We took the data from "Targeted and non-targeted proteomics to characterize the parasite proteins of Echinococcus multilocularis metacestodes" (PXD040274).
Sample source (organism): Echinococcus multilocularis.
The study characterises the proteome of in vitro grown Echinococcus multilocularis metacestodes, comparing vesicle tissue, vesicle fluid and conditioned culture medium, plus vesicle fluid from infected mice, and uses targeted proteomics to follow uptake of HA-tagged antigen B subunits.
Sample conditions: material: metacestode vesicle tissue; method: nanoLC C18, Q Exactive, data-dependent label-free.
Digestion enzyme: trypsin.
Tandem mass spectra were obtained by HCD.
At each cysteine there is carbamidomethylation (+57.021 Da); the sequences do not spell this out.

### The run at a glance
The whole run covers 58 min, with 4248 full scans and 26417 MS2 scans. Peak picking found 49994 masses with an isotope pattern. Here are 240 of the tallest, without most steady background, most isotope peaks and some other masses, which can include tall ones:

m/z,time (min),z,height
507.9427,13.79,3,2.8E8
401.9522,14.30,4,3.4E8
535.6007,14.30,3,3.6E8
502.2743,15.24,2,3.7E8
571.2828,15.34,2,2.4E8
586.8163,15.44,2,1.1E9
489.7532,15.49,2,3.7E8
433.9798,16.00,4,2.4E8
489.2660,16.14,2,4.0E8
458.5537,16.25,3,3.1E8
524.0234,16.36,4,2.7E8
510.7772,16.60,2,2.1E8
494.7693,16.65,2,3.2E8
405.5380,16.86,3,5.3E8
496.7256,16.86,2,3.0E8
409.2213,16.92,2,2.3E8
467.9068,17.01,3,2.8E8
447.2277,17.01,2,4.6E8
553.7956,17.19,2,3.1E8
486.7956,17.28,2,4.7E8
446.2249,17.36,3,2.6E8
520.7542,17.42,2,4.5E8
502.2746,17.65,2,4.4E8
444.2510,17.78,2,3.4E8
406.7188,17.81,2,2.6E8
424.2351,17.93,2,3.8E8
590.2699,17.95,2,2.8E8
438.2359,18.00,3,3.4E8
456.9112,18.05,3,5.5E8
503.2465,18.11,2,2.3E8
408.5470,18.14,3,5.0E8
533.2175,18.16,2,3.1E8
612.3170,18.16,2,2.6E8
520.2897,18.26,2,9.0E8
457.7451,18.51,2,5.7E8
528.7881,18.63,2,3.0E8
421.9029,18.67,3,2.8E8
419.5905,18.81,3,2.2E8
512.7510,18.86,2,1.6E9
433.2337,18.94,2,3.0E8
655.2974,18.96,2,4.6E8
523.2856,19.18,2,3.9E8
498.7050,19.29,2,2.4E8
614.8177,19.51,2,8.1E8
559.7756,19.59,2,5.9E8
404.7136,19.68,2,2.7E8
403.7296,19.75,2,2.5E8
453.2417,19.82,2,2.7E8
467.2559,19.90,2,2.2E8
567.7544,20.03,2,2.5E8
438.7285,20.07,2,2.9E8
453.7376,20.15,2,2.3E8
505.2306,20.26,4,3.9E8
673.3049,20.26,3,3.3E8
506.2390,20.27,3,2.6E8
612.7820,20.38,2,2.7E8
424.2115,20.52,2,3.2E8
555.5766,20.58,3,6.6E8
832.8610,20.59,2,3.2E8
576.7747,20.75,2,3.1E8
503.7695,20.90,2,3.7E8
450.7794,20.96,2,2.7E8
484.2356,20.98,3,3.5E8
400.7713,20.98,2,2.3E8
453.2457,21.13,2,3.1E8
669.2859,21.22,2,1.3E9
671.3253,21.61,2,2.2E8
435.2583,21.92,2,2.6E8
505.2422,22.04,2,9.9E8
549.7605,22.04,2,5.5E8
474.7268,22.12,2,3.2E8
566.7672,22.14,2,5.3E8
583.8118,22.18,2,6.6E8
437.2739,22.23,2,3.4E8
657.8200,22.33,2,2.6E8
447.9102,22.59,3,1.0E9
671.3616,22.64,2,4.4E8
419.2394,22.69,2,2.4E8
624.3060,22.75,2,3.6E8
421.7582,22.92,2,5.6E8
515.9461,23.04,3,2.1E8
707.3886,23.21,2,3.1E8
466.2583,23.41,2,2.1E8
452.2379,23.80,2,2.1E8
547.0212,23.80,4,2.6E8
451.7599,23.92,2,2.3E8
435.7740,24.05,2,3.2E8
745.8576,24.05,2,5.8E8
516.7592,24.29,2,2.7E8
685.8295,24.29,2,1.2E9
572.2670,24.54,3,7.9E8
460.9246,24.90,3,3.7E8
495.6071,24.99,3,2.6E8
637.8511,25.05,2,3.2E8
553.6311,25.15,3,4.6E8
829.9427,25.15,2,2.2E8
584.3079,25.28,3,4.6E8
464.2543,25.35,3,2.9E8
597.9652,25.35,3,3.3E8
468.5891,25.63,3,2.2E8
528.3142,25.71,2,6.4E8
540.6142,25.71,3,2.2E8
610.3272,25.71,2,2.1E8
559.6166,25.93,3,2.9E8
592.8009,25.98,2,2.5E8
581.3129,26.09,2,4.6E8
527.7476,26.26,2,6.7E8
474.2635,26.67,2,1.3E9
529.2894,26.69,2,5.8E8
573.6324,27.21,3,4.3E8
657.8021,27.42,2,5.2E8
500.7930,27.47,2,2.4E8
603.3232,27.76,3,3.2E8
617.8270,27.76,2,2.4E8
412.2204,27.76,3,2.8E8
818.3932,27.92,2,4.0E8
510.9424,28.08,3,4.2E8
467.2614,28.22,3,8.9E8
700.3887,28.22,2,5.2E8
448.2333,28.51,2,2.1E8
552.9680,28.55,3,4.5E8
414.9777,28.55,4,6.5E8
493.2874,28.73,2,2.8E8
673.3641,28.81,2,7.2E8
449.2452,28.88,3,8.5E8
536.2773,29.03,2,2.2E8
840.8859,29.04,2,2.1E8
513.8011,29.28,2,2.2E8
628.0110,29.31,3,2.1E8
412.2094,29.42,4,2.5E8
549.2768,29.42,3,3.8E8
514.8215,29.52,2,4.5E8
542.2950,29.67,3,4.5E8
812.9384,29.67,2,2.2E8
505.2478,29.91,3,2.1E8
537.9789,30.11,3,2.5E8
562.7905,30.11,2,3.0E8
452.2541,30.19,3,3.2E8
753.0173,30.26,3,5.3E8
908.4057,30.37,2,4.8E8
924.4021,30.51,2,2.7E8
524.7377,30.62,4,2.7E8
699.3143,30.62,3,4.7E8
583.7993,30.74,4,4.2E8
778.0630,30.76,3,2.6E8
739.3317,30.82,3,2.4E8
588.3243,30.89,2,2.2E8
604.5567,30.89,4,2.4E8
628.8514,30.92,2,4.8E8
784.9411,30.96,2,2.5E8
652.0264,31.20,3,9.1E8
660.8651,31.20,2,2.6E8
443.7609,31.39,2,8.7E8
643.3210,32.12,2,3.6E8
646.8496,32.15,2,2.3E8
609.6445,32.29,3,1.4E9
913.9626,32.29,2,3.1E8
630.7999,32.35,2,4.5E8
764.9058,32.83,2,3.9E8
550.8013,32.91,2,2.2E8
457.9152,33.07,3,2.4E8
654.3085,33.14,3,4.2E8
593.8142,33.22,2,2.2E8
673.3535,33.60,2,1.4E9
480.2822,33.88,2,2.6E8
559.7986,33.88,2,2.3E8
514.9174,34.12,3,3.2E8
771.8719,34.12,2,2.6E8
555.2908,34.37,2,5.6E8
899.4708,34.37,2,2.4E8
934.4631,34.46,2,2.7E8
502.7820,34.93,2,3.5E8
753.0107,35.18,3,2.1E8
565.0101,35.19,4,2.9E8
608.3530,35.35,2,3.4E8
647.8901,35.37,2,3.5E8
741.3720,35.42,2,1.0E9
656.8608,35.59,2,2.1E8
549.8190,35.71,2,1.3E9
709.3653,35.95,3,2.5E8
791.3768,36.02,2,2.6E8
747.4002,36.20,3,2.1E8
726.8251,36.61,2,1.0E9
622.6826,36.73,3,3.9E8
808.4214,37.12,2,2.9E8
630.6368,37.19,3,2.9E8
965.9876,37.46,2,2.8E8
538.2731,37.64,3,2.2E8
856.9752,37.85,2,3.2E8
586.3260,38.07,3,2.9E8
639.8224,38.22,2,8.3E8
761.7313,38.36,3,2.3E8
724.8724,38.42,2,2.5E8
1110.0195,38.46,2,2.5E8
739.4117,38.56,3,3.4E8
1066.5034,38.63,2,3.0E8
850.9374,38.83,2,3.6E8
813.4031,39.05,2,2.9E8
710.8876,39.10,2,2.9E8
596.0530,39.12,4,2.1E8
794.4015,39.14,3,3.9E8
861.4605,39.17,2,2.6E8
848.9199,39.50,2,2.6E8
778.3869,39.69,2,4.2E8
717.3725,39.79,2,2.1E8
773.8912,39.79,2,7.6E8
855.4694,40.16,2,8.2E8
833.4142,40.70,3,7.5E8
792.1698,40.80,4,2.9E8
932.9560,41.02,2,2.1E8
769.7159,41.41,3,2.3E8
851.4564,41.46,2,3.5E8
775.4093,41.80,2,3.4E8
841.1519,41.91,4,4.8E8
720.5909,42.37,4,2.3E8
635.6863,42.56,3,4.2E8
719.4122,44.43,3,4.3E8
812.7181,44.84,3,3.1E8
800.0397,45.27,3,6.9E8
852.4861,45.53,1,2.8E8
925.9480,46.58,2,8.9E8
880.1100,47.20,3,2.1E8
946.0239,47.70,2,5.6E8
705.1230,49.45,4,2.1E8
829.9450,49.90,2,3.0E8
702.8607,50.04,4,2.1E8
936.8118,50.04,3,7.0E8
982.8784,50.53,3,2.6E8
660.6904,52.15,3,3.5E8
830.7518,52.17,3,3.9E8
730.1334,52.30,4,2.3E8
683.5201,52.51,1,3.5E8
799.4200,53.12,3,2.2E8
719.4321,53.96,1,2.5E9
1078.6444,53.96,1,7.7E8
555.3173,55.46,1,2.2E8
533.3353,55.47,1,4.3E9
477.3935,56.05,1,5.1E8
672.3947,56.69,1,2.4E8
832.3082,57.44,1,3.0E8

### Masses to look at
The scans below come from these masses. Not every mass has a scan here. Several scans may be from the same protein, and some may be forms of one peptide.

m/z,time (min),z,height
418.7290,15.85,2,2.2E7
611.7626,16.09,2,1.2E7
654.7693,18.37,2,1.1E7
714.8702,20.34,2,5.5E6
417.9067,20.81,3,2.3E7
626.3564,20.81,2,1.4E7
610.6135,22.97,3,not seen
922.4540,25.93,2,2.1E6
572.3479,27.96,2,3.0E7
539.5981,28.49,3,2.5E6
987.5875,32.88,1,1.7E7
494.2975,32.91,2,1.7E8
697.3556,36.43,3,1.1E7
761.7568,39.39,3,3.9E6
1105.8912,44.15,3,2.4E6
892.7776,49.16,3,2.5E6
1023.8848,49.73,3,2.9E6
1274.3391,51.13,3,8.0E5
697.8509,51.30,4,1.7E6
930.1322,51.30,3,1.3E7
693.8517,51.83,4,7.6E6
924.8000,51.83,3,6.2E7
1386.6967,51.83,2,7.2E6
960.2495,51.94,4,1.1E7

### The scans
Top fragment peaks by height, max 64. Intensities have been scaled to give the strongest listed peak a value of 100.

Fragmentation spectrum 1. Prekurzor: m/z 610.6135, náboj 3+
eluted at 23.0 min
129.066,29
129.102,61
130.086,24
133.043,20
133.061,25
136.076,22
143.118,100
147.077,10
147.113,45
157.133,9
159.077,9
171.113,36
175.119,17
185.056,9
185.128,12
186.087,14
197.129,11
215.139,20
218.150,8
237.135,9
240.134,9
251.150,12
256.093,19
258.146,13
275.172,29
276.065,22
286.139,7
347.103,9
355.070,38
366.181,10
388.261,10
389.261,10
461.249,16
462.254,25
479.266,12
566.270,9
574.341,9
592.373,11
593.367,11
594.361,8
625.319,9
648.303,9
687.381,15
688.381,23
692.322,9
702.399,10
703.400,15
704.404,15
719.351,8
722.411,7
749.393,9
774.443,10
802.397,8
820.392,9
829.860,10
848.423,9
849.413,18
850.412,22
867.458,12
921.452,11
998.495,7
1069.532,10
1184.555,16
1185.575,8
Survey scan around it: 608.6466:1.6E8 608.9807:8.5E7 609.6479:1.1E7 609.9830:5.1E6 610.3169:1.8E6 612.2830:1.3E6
Assigned peaks: 129.102: y1-H2O+; 130.086: y1-NH3+; 133.043: Imm-C(cam); 136.076: Imm-Y; 143.118: a2+; 147.113: y1+; 171.113: b2+; 258.146: a3+; 286.139: b3+; 347.103: int. DCA; 462.254: y4+; 625.319: y5+; 648.303: y11-NH3++; 829.860: y14++; 867.458: y7+; 998.495: y8+; 1069.532: y9+; 1184.555: y10+
Best match: AVDCAQDAMNKYSVEK isolated at M+1 (99%)
Protein: Dynein light chain (EmuJ_000940900, A0A068YA92)

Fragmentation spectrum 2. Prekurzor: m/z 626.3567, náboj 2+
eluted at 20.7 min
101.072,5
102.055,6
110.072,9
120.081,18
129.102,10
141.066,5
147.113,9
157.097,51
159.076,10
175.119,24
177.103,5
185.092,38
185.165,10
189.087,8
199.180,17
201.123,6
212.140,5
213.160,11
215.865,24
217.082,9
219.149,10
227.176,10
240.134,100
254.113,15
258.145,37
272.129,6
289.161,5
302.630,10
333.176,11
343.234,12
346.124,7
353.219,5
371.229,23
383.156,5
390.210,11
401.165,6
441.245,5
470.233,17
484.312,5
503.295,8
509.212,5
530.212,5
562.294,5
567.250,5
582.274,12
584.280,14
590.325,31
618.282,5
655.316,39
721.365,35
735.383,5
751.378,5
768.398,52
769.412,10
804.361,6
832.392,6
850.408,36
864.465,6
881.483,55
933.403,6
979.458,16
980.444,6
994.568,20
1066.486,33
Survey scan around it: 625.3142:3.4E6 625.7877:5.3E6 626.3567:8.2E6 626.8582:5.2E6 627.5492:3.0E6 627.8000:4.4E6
Assigned peaks: 102.055: Imm-E; 110.072: Imm-H; 129.102: y1-H2O+; 141.066: b2-H2O+; 147.113: y1+; 159.076: b2+; 185.165: int. VI-CO; 199.180: int. II-CO; 201.123: int. TV; 213.160: int. VI; 227.176: int. II; 240.134: b3-H2O+; 258.145: b3+; 333.176: y3+; 343.234: a4+; 353.219: b4-H2O+; 371.229: b4+; 441.245: y8++; 470.233: y4+; 484.312: b5+; 567.250: y5-NH3+; 584.280: y5+; 655.316: y6+; 751.378: y7-NH3+; 768.398: y7+; 864.465: y8-NH3+; 881.483: y8+; 994.568: y9+
Best match: GTVIIIANHGEK (99%)
Protein: UTP--glucose-1-phosphate uridylyltransferase (EmuJ_000843500, A0A068Y7S5)

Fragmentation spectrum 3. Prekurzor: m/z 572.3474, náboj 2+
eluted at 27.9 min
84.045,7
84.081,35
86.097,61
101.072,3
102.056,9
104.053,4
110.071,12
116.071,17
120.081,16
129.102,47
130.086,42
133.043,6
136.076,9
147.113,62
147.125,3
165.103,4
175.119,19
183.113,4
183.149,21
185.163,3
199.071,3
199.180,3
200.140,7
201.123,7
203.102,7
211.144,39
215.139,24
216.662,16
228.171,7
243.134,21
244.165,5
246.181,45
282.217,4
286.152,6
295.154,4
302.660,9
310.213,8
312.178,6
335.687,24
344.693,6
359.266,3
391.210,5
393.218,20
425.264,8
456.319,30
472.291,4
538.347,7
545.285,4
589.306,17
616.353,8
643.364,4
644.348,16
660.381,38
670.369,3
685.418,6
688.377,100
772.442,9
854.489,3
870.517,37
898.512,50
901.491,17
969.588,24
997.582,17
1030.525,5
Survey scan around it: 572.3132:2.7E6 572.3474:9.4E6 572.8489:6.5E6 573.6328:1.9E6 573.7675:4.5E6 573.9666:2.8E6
Assigned peaks: 84.081: Imm-K-NH3; 86.097: Imm-L/I; 120.081: Imm-F; 129.102: y1-H2O+; 130.086: y1-NH3+; 147.113: y1+; 183.113: int. TV-H2O; 183.149: int. PL-CO; 201.123: int. TV; 211.144: int. PL; 228.171: y2-H2O+; 246.181: y2+; 286.152: b5-H2O++; 295.154: b5++; 310.213: int. VPL; 335.687: b6-H2O++; 344.693: b6++; 359.266: y3+; 391.210: b3+; 393.218: b7++; 456.319: y4+; 589.306: b5+; 660.381: a6+; 670.369: b6-H2O+; 688.377: b6+; 870.517: a8+; 898.512: b8+; 969.588: a9+; 997.582: b9+
Best match: RSFPTVPLVK (99%)
Protein: UTP--glucose-1-phosphate uridylyltransferase (EmuJ_000843500, A0A068Y7S5)

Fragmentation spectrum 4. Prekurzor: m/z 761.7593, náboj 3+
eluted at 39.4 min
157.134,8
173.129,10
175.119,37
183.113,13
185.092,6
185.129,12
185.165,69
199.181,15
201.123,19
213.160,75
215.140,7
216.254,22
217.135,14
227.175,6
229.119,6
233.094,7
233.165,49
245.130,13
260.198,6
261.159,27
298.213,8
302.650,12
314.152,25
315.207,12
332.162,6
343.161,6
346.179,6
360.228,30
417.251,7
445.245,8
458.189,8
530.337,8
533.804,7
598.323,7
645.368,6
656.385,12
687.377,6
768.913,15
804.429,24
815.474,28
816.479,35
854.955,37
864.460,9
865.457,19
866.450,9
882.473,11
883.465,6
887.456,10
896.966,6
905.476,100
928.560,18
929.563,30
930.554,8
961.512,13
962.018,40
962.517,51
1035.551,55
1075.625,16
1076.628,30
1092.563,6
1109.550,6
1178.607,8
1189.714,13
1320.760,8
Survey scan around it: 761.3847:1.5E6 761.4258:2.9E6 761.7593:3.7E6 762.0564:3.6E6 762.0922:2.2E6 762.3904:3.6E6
Assigned peaks: 157.134: int. AI-CO; 175.119: y1+; 185.129: int. AI; 185.165: a2+; 201.123: int. VE-CO; 213.160: b2+; 215.140: int. IT; 229.119: int. VE; 233.165: int. LF-CO; 261.159: int. LF; 360.228: b3+; 533.804: y9++; 598.323: y10++; 656.385: y5+; 768.913: y13++; 804.429: y14++; 854.955: y15++; 865.457: y7-NH3+; 882.473: y7+; 896.966: y16-NH3++; 905.476: y16++; 962.018: y17++; 962.517: y17++ M+1; 1035.551: y18++; 1178.607: y10-NH3+
Best match: VLFITTANQVEAIPEPLRDR isolated at M+1 (99%)
Protein: Lon protease homolog, mitochondrial (EmuJ_000324100, A0A068Y1B0)

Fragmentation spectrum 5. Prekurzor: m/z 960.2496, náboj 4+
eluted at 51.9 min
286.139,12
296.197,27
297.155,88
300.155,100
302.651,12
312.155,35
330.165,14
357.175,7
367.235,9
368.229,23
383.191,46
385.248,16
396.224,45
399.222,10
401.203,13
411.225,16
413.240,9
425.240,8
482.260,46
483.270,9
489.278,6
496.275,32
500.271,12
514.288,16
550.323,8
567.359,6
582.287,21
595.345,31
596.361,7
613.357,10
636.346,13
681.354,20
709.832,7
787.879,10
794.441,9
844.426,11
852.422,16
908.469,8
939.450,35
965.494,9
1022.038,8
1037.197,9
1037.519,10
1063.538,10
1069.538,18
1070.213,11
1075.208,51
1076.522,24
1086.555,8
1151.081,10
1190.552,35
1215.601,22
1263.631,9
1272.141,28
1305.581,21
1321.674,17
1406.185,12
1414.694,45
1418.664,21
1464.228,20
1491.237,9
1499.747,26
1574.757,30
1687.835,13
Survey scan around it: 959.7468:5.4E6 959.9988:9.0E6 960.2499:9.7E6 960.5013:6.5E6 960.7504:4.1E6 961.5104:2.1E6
Assigned peaks: 286.139: int. VGE; 297.155: int. PQA; 300.155: b3+; 312.155: int. DLT-H2O; 330.165: int. DLT; 357.175: int. ELN; 396.224: int. VPQA; 399.222: int. GEVI; 401.203: int. ADLT; 413.240: b4+; 489.278: y4+; 496.275: b5-H2O+; 514.288: b5+; 582.287: int. PQAVGE; 595.345: b6-H2O+; 613.357: b6+; 636.346: y5+; 709.832: y12++; 787.879: y14++; 844.426: y15++; 852.422: y7+; 908.469: y16++; 939.450: y8+; 965.494: y17++; 1022.038: y18++; 1075.208: y29+++; 1076.522: y9+; 1086.555: y19++; 1151.081: y20++; 1190.552: y10+; 1215.601: y21++; 1263.631: y22-NH3++; 1272.141: y22++; 1305.581: y11+; 1321.674: y23++; 1406.185: y25-NH3++; 1414.694: y25++; 1418.664: y12+; 1464.228: y26++; 1491.237: y27-NH3++; 1499.747: y27++; 1574.757: y14+; 1687.835: y15+
Best match: LADLTVPQAVGEVIEEELNKLGVLDNHSSEFNVTR isolated at M+2 (98%)
Protein: Lon protease homolog, mitochondrial (EmuJ_000324100, A0A068Y1B0)

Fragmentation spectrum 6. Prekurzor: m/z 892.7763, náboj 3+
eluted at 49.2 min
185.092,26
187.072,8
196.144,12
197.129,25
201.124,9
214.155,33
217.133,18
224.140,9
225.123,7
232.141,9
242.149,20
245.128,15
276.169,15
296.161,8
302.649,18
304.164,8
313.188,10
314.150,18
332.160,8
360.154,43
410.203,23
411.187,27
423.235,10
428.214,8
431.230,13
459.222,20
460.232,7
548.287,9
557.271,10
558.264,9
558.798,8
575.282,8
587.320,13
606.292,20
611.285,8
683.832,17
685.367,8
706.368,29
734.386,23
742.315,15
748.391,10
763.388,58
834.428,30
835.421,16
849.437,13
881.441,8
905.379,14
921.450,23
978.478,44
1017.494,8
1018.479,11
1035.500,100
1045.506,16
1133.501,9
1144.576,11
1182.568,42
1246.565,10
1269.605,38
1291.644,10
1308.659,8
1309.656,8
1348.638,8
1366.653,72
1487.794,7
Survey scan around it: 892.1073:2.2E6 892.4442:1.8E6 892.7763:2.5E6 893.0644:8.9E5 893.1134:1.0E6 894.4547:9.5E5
Assigned peaks: nothing assigned
Best match: unknown

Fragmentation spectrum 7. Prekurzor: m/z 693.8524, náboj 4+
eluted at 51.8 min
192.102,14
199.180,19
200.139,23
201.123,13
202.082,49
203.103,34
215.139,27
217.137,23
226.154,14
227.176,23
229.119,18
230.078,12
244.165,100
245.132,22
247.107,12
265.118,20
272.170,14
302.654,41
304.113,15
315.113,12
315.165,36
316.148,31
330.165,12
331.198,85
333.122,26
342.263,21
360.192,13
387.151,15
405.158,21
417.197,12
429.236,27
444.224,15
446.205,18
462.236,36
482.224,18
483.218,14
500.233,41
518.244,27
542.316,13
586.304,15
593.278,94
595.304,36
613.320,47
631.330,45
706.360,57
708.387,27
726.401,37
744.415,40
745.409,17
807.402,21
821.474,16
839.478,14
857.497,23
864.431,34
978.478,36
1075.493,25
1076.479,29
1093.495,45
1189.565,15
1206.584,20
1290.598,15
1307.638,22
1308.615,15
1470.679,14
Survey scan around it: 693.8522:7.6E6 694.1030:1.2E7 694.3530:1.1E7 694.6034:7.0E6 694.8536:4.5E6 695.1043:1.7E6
Assigned peaks: 199.180: int. LL-CO; 201.123: int. DL-CO; 202.082: int. SN; 203.103: b2+; 215.139: int. TL; 217.137: int. LM-CO; 226.154: y2-H2O+; 227.176: int. LL; 229.119: int. DL; 230.078: int. DN; 244.165: y2+; 245.132: int. LM; 247.107: int. YT-H2O; 265.118: int. YT; 304.113: int. TSD; 315.113: int. MSN-H2O; 315.165: int. SNL; 316.148: int. SDL; 330.165: int. TLD; 331.198: y3+; 333.122: int. MSN; 387.151: b4-H2O+; 405.158: b4+; 417.197: int. TSDL; 429.236: int. SDLL; 444.224: y4-H2O+; 446.205: int. LMSN; 462.236: y4+; 500.233: b5-H2O+; 518.244: b5+; 593.278: y5+; 613.320: b6-H2O+; 631.330: b6+; 706.360: y6+; 726.401: b7-H2O+; 744.415: b7+; 807.402: y7+; 839.478: b8-H2O+; 857.497: b8+; 864.431: y8+; 978.478: y9+; 1075.493: y10-H2O+; 1076.479: y10-NH3+; 1093.495: y10+; 1189.565: y11-NH3+; 1206.584: y11+; 1290.598: y12-NH3+; 1307.638: y12+; 1470.679: y13+
Best match: TTSDLLLLMSNLYTLDNGTIMMSPK (99%)
Protein: UTP--glucose-1-phosphate uridylyltransferase (EmuJ_000843500, A0A068Y7S5)

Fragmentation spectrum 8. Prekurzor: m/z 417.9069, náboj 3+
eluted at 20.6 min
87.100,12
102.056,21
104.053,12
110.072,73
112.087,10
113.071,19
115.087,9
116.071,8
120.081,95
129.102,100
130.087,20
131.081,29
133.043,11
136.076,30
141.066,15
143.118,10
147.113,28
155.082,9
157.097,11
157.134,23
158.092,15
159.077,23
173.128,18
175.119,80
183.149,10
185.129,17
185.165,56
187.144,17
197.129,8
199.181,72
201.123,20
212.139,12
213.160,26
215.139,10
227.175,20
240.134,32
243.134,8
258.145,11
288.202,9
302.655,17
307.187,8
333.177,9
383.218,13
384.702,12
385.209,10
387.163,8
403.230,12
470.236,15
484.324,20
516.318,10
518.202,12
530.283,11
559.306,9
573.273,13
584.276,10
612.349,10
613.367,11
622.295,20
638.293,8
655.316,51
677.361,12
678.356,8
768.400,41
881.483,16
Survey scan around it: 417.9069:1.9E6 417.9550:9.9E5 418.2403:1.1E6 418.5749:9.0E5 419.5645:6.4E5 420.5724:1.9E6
Same neutral mass as scan 2, in a different charge state and at about the same time. Recurring here: scan 2's b3+, y1+, y3+, y4+, y5+, y6+, y7+ and y8+.
Assigned peaks: 102.056: Imm-E; 110.072: Imm-H; 129.102: y1-H2O+; 130.087: y1-NH3+; 131.081: a2+; 141.066: b2-H2O+; 147.113: y1+; 159.077: b2+; 240.134: b3-H2O+; 258.145: b3+; 333.177: y3+; 384.702: y7++; 470.236: y4+; 584.276: y5+; 638.293: y6-NH3+; 655.316: y6+; 768.400: y7+; 881.483: y8+
Best match: GTVIIIANHGEK (99%)
Protein: UTP--glucose-1-phosphate uridylyltransferase (EmuJ_000843500, A0A068Y7S5)

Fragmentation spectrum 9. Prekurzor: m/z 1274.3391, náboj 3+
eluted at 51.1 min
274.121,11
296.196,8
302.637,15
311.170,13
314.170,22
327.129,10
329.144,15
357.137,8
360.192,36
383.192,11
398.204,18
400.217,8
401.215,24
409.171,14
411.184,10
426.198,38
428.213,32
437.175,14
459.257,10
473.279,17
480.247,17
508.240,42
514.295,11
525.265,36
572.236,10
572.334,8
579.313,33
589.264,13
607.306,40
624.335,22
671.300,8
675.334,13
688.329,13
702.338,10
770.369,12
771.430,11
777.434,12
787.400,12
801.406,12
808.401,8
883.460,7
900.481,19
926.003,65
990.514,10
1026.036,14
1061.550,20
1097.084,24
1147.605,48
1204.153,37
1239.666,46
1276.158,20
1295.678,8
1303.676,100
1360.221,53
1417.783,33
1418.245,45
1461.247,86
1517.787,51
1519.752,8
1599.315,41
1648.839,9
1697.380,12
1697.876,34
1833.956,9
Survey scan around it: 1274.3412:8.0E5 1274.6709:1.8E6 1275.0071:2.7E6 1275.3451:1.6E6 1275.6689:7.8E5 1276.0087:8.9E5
Assigned peaks: 311.170: int. NPV; 314.170: b3+; 327.129: int. DNP; 329.144: int. VDN; 360.192: int. PVY; 400.217: a4+; 401.215: y3+; 411.184: b4-NH3+; 426.198: int. VDNP; 428.213: b4+; 508.240: b5-NH3+; 514.295: y4+; 525.265: b5+; 607.306: b6-NH3+; 624.335: b6+; 675.334: int. PVYLSD; 770.369: b7-NH3+; 777.434: y13++; 787.400: b7+; 883.460: b8-NH3+; 900.481: b8+; 926.003: y16++; 990.514: y17++; 1026.036: y18++; 1061.550: y19++; 1097.084: y20++; 1147.605: y21++; 1204.153: y22++; 1239.666: y23++; 1295.678: y11-NH3+; 1303.676: y25++; 1360.221: y26++; 1461.247: y28++; 1517.787: y29++; 1599.315: y30++; 1697.380: y32++; 1697.876: y32++ M+1; 1833.956: y16-NH3+
Best match: VVDNPVYLSDLGAAITAAAEPAELQAVLEETRIPER (99%)
Protein: Lon protease homolog, mitochondrial (EmuJ_000324100, A0A068Y1B0)

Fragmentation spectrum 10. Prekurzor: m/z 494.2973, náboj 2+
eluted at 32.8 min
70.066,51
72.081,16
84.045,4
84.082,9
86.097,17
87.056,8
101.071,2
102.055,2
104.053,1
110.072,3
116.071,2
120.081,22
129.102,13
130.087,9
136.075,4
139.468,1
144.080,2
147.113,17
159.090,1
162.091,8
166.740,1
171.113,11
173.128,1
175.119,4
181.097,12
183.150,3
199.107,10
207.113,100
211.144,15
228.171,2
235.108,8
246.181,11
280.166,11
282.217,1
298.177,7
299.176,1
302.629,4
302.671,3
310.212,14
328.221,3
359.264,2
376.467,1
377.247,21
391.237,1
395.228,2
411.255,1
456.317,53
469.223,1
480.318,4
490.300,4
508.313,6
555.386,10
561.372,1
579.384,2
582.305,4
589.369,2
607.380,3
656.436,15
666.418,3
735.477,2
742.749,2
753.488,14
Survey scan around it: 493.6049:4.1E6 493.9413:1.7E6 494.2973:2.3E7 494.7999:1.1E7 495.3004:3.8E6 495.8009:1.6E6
Against scan 3, this peptide measures about 156.10 Da lighter. Shared peaks include scan 3's y1+, y2+, y3+ and y4+. Shifted by that mass: scan 3's b3+ to 235.108 (b2+ here).
Assigned peaks: 70.066: Imm-P; 72.081: Imm-V; 84.082: Imm-K-NH3; 86.097: Imm-L/I; 120.081: Imm-F; 129.102: y1-H2O+; 130.087: y1-NH3+; 147.113: y1+; 171.113: int. PT-CO; 181.097: int. PT-H2O; 183.150: int. PL-CO; 199.107: int. PT; 207.113: a2+; 211.144: int. PL; 228.171: y2-H2O+; 235.108: b2+; 246.181: y2+; 280.166: int. PTV-H2O; 298.177: int. PTV; 310.212: int. VPL; 359.264: y3+; 377.247: y7++; 395.228: int. PTVP; 456.317: y4+; 508.313: int. PTVPL; 555.386: y5+; 607.380: int. PTVPLV; 656.436: y6+; 735.477: y7-H2O+; 753.488: y7+
Best match: SFPTVPLVK (99%)
Protein: UTP--glucose-1-phosphate uridylyltransferase (EmuJ_000843500, A0A068Y7S5)

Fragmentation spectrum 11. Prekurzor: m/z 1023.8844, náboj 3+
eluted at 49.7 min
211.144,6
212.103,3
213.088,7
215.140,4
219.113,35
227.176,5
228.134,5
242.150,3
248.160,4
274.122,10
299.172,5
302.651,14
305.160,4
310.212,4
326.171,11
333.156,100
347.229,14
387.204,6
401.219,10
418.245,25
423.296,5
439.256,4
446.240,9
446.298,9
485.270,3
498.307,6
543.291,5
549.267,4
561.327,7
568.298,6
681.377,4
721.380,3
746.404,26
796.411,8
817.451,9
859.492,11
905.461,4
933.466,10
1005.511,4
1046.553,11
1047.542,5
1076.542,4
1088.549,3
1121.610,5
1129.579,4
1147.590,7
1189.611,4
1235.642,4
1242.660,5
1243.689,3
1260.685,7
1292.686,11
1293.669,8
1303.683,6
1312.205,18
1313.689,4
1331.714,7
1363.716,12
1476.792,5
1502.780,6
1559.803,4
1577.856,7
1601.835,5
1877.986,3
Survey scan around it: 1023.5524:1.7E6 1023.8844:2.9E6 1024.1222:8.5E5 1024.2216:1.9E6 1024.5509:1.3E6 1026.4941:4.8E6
Assigned peaks: 211.144: int. IP; 213.088: int. PD; 215.140: y4-NH3++; 219.113: b2+; 227.176: int. LL; 228.134: int. NI; 242.150: int. IAG; 299.172: int. ANI; 305.160: a3+; 326.171: int. IPD; 333.156: b3+; 347.229: y3+; 418.245: a4+; 439.256: int. IPDL; 446.240: b4+; 446.298: y4+; 543.291: b5+; 561.327: y5+; 568.298: int. PDLLE; 681.377: int. PDLLEL; 746.404: y7+; 859.492: y8+; 1005.511: y9-NH3+; 1121.610: y10+; 1292.686: y12+; 1312.205: y24++; 1363.716: y13+; 1476.792: y14+; 1577.856: y15+
Best match: FANIPDLLELDHLTIAGNVYIGQDVSLK isolated at M+1 (99%)
Protein: UTP--glucose-1-phosphate uridylyltransferase (EmuJ_000843500, A0A068Y7S5)

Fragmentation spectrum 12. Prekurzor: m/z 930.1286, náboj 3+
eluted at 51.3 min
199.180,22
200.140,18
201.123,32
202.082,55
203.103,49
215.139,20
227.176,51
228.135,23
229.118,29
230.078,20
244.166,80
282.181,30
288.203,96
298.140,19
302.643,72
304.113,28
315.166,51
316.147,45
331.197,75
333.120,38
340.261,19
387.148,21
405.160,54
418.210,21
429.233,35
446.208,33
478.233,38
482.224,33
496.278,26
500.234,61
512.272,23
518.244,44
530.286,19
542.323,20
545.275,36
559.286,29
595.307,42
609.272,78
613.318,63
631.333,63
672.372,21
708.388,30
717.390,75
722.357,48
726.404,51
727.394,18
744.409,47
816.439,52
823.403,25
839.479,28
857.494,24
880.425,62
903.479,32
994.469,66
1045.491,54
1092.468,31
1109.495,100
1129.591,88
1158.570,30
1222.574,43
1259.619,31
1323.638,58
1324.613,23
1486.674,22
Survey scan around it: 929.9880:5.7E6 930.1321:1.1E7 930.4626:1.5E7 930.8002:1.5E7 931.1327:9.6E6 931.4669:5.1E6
Against scan 7, the neutral mass is about 15.98 Da heavier. The peaks in common include that scan's b2+, b4+, b5+, b6+, b7+, b8+, y2+ and y3+. Shifted by that mass: that scan's y5+ to 609.272, y6+ to 722.357, y7+ to 823.403, y8+ to 880.425, y9+ to 994.469.
Assigned peaks: 199.180: int. LL-CO; 200.140: int. NL-CO; 201.123: int. DL-CO; 202.082: int. SN; 203.103: b2+; 215.139: int. TL; 227.176: int. LL; 228.135: int. NL; 229.118: int. DL; 230.078: int. DN; 244.166: y2+; 304.113: int. TSD; 315.166: int. SNL; 331.197: y3+; 333.120: int. MSN; 340.261: int. LLL; 387.148: b4-H2O+; 405.160: b4+; 429.233: int. SDLL; 446.208: int. LMSN; 478.233: y4+; 500.234: b5-H2O+; 518.244: b5+; 545.275: y5-CH4SO+; 609.272: y5+; 613.318: b6-H2O+; 631.333: b6+; 722.357: y6+; 726.404: b7-H2O+; 744.409: b7+; 823.403: y7+; 839.479: b8-H2O+; 857.494: b8+; 880.425: y8+; 994.469: y9+; 1045.491: y10-CH4SO+; 1092.468: y10-NH3+; 1109.495: y10+; 1222.574: y11+; 1259.619: y12-CH4SO+; 1323.638: y12+; 1486.674: y13+
Best match: TTSDLLLLMSNLYTLDNGTIMM(+15.99)SPK (98%)
Protein: UTP--glucose-1-phosphate uridylyltransferase (EmuJ_000843500, A0A068Y7S5)

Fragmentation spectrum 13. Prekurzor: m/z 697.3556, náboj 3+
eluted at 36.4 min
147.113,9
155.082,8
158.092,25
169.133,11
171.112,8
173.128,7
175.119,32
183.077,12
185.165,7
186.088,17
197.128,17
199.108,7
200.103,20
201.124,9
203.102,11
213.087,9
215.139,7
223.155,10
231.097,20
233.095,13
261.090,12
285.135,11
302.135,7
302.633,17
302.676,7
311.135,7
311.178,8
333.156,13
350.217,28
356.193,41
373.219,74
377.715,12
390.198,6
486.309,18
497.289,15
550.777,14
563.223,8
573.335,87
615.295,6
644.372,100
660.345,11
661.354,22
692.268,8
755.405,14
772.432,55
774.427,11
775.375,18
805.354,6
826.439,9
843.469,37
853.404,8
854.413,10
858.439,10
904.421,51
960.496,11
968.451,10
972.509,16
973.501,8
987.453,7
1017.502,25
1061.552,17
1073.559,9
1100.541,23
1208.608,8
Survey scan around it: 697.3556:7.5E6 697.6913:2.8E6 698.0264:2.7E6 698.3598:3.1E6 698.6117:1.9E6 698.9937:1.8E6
Assigned peaks: 158.092: y1-NH3+; 171.112: int. PT-CO; 173.128: int. SI-CO; 175.119: y1+; 185.165: a2+; 197.128: int. LT-H2O; 199.108: int. PT; 200.103: int. AQ; 201.124: int. SI; 203.102: int. TE-CO; 213.087: int. TE-H2O; 215.139: int. LT; 231.097: int. TE; 285.135: int. HF; 302.135: int. TEA; 350.217: b3+; 356.193: y3-NH3+; 373.219: y3+; 377.715: y7-H2O++; 486.309: y4+; 497.289: b4+; 550.777: b9-H2O++; 563.223: int. HFYD; 573.335: y5+; 615.295: b10-H2O++; 644.372: y6+; 660.345: b5+; 755.405: y7-NH3+; 772.432: y7+; 775.375: b6+; 826.439: y8-NH3+; 843.469: y8+; 904.421: b7+; 972.509: y9+; 1017.502: b8+; 1073.559: y10+; 1100.541: b9-H2O+
Best match: LVHFYDELTEAQASIPTR (99%)
Protein: Tegumental antigen (EmuJ_001001800, A0A068YBZ5)

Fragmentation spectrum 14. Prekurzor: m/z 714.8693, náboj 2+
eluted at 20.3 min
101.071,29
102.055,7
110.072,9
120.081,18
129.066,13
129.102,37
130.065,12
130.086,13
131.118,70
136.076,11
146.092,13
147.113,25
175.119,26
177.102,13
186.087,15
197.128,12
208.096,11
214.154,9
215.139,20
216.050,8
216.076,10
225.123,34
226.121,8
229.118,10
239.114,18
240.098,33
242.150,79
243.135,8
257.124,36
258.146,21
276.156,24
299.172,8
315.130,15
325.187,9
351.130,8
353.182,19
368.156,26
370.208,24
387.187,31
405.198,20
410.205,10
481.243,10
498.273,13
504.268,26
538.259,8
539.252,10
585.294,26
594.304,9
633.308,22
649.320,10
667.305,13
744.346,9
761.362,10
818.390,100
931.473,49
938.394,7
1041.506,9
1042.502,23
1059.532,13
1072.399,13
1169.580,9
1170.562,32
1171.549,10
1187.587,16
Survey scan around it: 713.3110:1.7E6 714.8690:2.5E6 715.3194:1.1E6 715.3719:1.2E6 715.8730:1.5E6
Assigned peaks: 101.071: Imm-Q; 102.055: Imm-E; 129.102: y1-H2O+; 130.086: y1-NH3+; 147.113: y1+; 186.087: int. GQ; 214.154: a2+; 225.123: b2-NH3+; 229.118: int. EV; 242.150: b2+; 257.124: int. QQ; 258.146: y2-H2O+; 276.156: y2+; 299.172: int. QIG; 315.130: int. GQE; 353.182: b3-NH3+; 370.208: b3+; 387.187: y3-H2O+; 405.198: y3+; 481.243: b4-NH3+; 504.268: y4+; 585.294: y10-H2O++; 594.304: y10++; 633.308: y5+; 649.320: y11-H2O++; 744.346: y6-NH3+; 761.362: y6+; 818.390: y7+; 931.473: y8+; 1042.502: y9-NH3+; 1059.532: y9+; 1169.580: y10-H2O+; 1170.562: y10-NH3+; 1187.587: y10+
Best match: LQQQIGQEVEEK (99%)
Protein: Lon protease homolog, mitochondrial (EmuJ_000324100, A0A068Y1B0)

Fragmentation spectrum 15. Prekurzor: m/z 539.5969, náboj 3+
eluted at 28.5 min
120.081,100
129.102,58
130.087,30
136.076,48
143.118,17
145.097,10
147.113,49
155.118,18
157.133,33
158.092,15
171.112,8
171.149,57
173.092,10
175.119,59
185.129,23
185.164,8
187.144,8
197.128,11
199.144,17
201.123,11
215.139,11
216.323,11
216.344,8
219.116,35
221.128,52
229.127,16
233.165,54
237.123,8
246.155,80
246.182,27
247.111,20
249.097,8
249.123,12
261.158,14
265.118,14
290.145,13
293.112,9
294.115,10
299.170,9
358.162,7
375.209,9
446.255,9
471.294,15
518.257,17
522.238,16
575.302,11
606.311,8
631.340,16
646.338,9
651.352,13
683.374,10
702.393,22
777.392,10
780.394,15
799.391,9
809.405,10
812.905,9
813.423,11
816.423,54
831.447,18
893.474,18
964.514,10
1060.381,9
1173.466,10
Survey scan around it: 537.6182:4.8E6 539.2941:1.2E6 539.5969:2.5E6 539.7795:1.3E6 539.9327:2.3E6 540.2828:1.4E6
Assigned peaks: 129.102: y1-H2O+; 130.087: y1-NH3+; 136.076: Imm-Y; 147.113: y1+; 171.149: a2+; 199.144: b2+; 246.182: y2+; 522.238: y9-H2O++; 646.338: y6+; 809.405: y7+
Best match: VVLDEDHYGLDDVK (80%)
Protein: Lon protease homolog, mitochondrial (EmuJ_000324100, A0A068Y1B0), if the peptide is right

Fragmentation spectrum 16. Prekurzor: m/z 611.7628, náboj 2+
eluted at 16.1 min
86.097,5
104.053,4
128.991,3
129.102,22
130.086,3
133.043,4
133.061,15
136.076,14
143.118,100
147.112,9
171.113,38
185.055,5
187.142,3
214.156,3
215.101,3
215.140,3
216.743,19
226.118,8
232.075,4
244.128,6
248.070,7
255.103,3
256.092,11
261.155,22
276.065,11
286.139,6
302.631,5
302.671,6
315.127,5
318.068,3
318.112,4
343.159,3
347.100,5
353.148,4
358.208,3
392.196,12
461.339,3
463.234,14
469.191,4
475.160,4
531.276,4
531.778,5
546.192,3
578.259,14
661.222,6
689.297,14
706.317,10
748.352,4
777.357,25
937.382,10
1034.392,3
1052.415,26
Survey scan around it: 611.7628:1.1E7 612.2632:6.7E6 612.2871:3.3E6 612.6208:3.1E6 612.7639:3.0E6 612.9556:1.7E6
Assigned peaks: 104.053: Imm-M; 129.102: y1-H2O+; 130.086: y1-NH3+; 133.043: Imm-C(cam); 143.118: a2+; 147.112: y1+; 171.113: b2+; 215.101: int. VD; 232.075: int. CA; 244.128: y2-NH3+; 248.070: int. DC-CO; 261.155: y2+; 276.065: int. DC; 286.139: b3+; 315.127: int. AQD; 318.112: int. DAM; 347.100: int. DCA; 392.196: y3+; 463.234: y4+; 469.191: y8++; 475.160: int. DCAQ; 578.259: y5+; 689.297: y6-NH3+; 706.317: y6+; 777.357: y7+; 937.382: y8+; 1034.392: y9-H2O+; 1052.415: y9+
Best match: AVDCAQDAMNK (99%)
Protein: Dynein light chain (EmuJ_000940900, A0A068YA92)

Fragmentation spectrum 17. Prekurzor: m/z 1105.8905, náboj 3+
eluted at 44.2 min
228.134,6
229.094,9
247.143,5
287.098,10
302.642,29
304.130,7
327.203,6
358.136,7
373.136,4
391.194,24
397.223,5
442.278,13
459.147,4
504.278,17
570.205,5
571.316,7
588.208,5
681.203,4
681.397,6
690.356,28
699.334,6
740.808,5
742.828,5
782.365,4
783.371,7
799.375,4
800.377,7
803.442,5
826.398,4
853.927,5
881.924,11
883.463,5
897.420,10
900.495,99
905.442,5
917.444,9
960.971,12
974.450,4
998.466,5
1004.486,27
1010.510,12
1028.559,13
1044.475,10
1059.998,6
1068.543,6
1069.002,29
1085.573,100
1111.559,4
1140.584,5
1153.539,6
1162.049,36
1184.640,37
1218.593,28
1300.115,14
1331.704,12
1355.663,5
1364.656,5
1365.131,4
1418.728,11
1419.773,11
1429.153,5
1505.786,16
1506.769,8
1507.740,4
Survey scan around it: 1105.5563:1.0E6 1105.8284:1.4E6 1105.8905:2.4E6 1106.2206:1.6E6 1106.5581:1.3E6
Assigned peaks: 228.134: int. NL; 247.143: int. FV; 287.098: int. NGD; 327.203: b3+; 358.136: int. NGDA; 373.136: int. GDAE; 391.194: y3+; 397.223: int. PIW; 504.278: y4+; 690.356: y5+; 699.334: b7+; 782.365: b8-H2O+; 783.371: b15-NH3++; 800.377: b8+; 803.442: y6+; 883.463: y7-NH3+; 897.420: b9+; 900.495: y7+; 905.442: b17++; 1010.510: b10+; 1028.559: y8+; 1068.543: y9-NH3+; 1085.573: y9+; 1184.640: y10+; 1331.704: y11+; 1418.728: y12+; 1505.786: y13+
Best match: IVNGDAETPLKVDDDNLSSFVGQPIWITDR isolated at M+1 (98%)
Protein: Lon protease homolog, mitochondrial (EmuJ_000324100, A0A068Y1B0)

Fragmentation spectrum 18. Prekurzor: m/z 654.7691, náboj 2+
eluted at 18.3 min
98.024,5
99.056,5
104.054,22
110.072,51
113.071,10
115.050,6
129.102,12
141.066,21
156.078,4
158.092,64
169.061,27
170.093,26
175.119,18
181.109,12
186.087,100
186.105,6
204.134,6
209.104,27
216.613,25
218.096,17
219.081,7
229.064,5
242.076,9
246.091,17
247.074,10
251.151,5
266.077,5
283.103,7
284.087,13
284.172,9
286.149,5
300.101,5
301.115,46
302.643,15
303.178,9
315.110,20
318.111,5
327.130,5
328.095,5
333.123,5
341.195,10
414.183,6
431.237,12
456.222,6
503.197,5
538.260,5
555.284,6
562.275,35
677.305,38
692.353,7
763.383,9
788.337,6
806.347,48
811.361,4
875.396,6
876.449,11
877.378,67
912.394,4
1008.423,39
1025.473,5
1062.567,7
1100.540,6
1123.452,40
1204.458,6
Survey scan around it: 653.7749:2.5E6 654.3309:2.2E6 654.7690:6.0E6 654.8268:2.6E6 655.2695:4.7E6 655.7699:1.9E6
Assigned peaks: 104.054: Imm-M; 158.092: a2+; 169.061: b2-NH3+; 175.119: y1+; 186.087: b2+; 219.081: int. DM-CO; 247.074: int. DM; 283.103: b3-H2O+; 284.087: b3-NH3+; 286.149: y2-NH3+; 301.115: b3+; 303.178: y2+; 318.111: int. ADM; 431.237: y3+; 503.197: b5+; 562.275: y4+; 677.305: y5+; 788.337: y6-H2O+; 806.347: y6+; 877.378: y7+; 1008.423: y8+; 1123.452: y9+
Best match: NADMAEDMQQR (99%)
Protein: Dynein light chain (EmuJ_000940900, A0A068YA92)

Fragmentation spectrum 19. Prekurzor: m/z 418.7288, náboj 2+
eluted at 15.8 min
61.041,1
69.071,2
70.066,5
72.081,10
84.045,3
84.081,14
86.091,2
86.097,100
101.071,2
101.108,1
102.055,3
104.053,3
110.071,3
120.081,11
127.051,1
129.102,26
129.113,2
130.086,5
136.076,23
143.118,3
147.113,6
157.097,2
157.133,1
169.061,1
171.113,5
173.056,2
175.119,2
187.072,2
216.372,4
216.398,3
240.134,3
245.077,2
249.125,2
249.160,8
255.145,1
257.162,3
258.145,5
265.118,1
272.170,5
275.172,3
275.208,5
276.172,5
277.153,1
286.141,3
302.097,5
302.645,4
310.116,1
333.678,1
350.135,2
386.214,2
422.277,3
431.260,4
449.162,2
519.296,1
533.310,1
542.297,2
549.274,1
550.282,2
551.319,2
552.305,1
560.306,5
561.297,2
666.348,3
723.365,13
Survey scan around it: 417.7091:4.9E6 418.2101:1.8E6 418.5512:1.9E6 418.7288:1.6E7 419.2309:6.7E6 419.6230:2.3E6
Assigned peaks: 84.045: Imm-E-H2O; 84.081: Imm-K-NH3; 86.097: Imm-L/I; 101.108: Imm-K; 102.055: Imm-E; 120.081: Imm-F; 129.102: y1-H2O+; 130.086: y1-NH3+; 143.118: a2+; 147.113: y1+; 171.113: b2+; 173.056: int. GD; 245.077: int. DE; 258.145: a3+; 275.208: y2+; 276.172: int. FK; 286.141: b3+; 302.097: int. GDE; 333.678: y5++; 422.277: y3+; 533.310: y4-H2O+; 551.319: y4+; 666.348: y5+; 723.365: y6+
Best match: LGDEFKK (85%); else IYEGVQK (10%)
The evidence is split between these peptides.
Protein: UTP--glucose-1-phosphate uridylyltransferase (EmuJ_000843500, A0A068Y7S5)

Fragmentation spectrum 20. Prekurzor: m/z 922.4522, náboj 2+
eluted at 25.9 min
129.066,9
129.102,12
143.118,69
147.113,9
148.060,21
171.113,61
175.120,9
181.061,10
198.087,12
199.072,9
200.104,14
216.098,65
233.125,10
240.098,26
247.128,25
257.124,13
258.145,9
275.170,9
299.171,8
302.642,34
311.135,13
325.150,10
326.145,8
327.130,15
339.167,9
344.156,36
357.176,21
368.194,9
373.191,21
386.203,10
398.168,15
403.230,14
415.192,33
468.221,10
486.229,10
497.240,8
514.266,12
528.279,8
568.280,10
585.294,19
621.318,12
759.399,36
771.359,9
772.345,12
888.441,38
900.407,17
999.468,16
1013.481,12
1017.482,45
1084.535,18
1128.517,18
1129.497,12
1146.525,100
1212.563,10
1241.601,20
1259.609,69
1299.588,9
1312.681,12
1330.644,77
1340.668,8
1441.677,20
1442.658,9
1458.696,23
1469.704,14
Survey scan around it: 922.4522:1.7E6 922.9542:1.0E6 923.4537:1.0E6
Assigned peaks: nothing assigned
Best match: no peptide assigned

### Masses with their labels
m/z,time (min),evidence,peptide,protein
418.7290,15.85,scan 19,LGDEFKK,UTP--glucose-1-phosphate uridylyltransferase (A0A068Y7S5)
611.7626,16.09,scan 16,AVDCAQDAMNK,Dynein light chain (A0A068YA92)
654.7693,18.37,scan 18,NADMAEDMQQR,Dynein light chain (A0A068YA92)
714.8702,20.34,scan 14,LQQQIGQEVEEK,"Lon protease homolog, mitochondrial (A0A068Y1B0)"
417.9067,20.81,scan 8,GTVIIIANHGEK,UTP--glucose-1-phosphate uridylyltransferase (A0A068Y7S5)
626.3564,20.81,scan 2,GTVIIIANHGEK,UTP--glucose-1-phosphate uridylyltransferase (A0A068Y7S5)
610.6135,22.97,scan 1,AVDCAQDAMNKYSVEK isolated at M+1,Dynein light chain (A0A068YA92)
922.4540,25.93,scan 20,unknown,-
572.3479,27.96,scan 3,RSFPTVPLVK,UTP--glucose-1-phosphate uridylyltransferase (A0A068Y7S5)
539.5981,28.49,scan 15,VVLDEDHYGLDDVK (uncertain),"Lon protease homolog, mitochondrial (A0A068Y1B0), if the peptide is right"
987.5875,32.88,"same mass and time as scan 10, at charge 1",SFPTVPLVK,UTP--glucose-1-phosphate uridylyltransferase (A0A068Y7S5)
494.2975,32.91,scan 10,SFPTVPLVK,UTP--glucose-1-phosphate uridylyltransferase (A0A068Y7S5)
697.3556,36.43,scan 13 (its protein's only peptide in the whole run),LVHFYDELTEAQASIPTR,Tegumental antigen (A0A068YBZ5) (rests on one peptide)
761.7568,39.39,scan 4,VLFITTANQVEAIPEPLRDR isolated at M+1,"Lon protease homolog, mitochondrial (A0A068Y1B0)"
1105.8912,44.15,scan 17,IVNGDAETPLKVDDDNLSSFVGQPIWITDR isolated at M+1,"Lon protease homolog, mitochondrial (A0A068Y1B0)"
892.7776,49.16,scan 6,unknown,-
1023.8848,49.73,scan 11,FANIPDLLELDHLTIAGNVYIGQDVSLK isolated at M+1,UTP--glucose-1-phosphate uridylyltransferase (A0A068Y7S5)
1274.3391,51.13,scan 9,VVDNPVYLSDLGAAITAAAEPAELQAVLEETRIPER,"Lon protease homolog, mitochondrial (A0A068Y1B0)"
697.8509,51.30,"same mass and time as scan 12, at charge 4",TTSDLLLLMSNLYTLDNGTIMM(+15.99)SPK,UTP--glucose-1-phosphate uridylyltransferase (A0A068Y7S5)
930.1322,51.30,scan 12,TTSDLLLLMSNLYTLDNGTIMM(+15.99)SPK,UTP--glucose-1-phosphate uridylyltransferase (A0A068Y7S5)
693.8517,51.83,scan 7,TTSDLLLLMSNLYTLDNGTIMMSPK,UTP--glucose-1-phosphate uridylyltransferase (A0A068Y7S5)
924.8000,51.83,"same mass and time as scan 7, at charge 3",TTSDLLLLMSNLYTLDNGTIMMSPK,UTP--glucose-1-phosphate uridylyltransferase (A0A068Y7S5)
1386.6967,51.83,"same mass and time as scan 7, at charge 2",TTSDLLLLMSNLYTLDNGTIMMSPK,UTP--glucose-1-phosphate uridylyltransferase (A0A068Y7S5)
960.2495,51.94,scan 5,LADLTVPQAVGEVIEEELNKLGVLDNHSSEFNVTR isolated at M+2,"Lon protease homolog, mitochondrial (A0A068Y1B0)"

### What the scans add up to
- Scans 1, 16 and 18: 3 peptides of Dynein light chain (EmuJ_000940900, A0A068YA92). These scans cover residues 31-57 of its 110 residues.
- Scans 2, 3, 7, 8, 10, 11, 12 and 19: 6 peptides of UTP--glucose-1-phosphate uridylyltransferase (EmuJ_000843500, A0A068Y7S5). These scans cover residues 396-437 and 445-484 of its 507 residues.
- Scans 4, 5, 9, 14 and 17: 5 peptides of Lon protease homolog, mitochondrial (EmuJ_000324100, A0A068Y1B0). These scans cover residues 346-381, 398-409, 448-482, 656-675 and 750-779 of its 995 residues. Scan 15 may belong here too.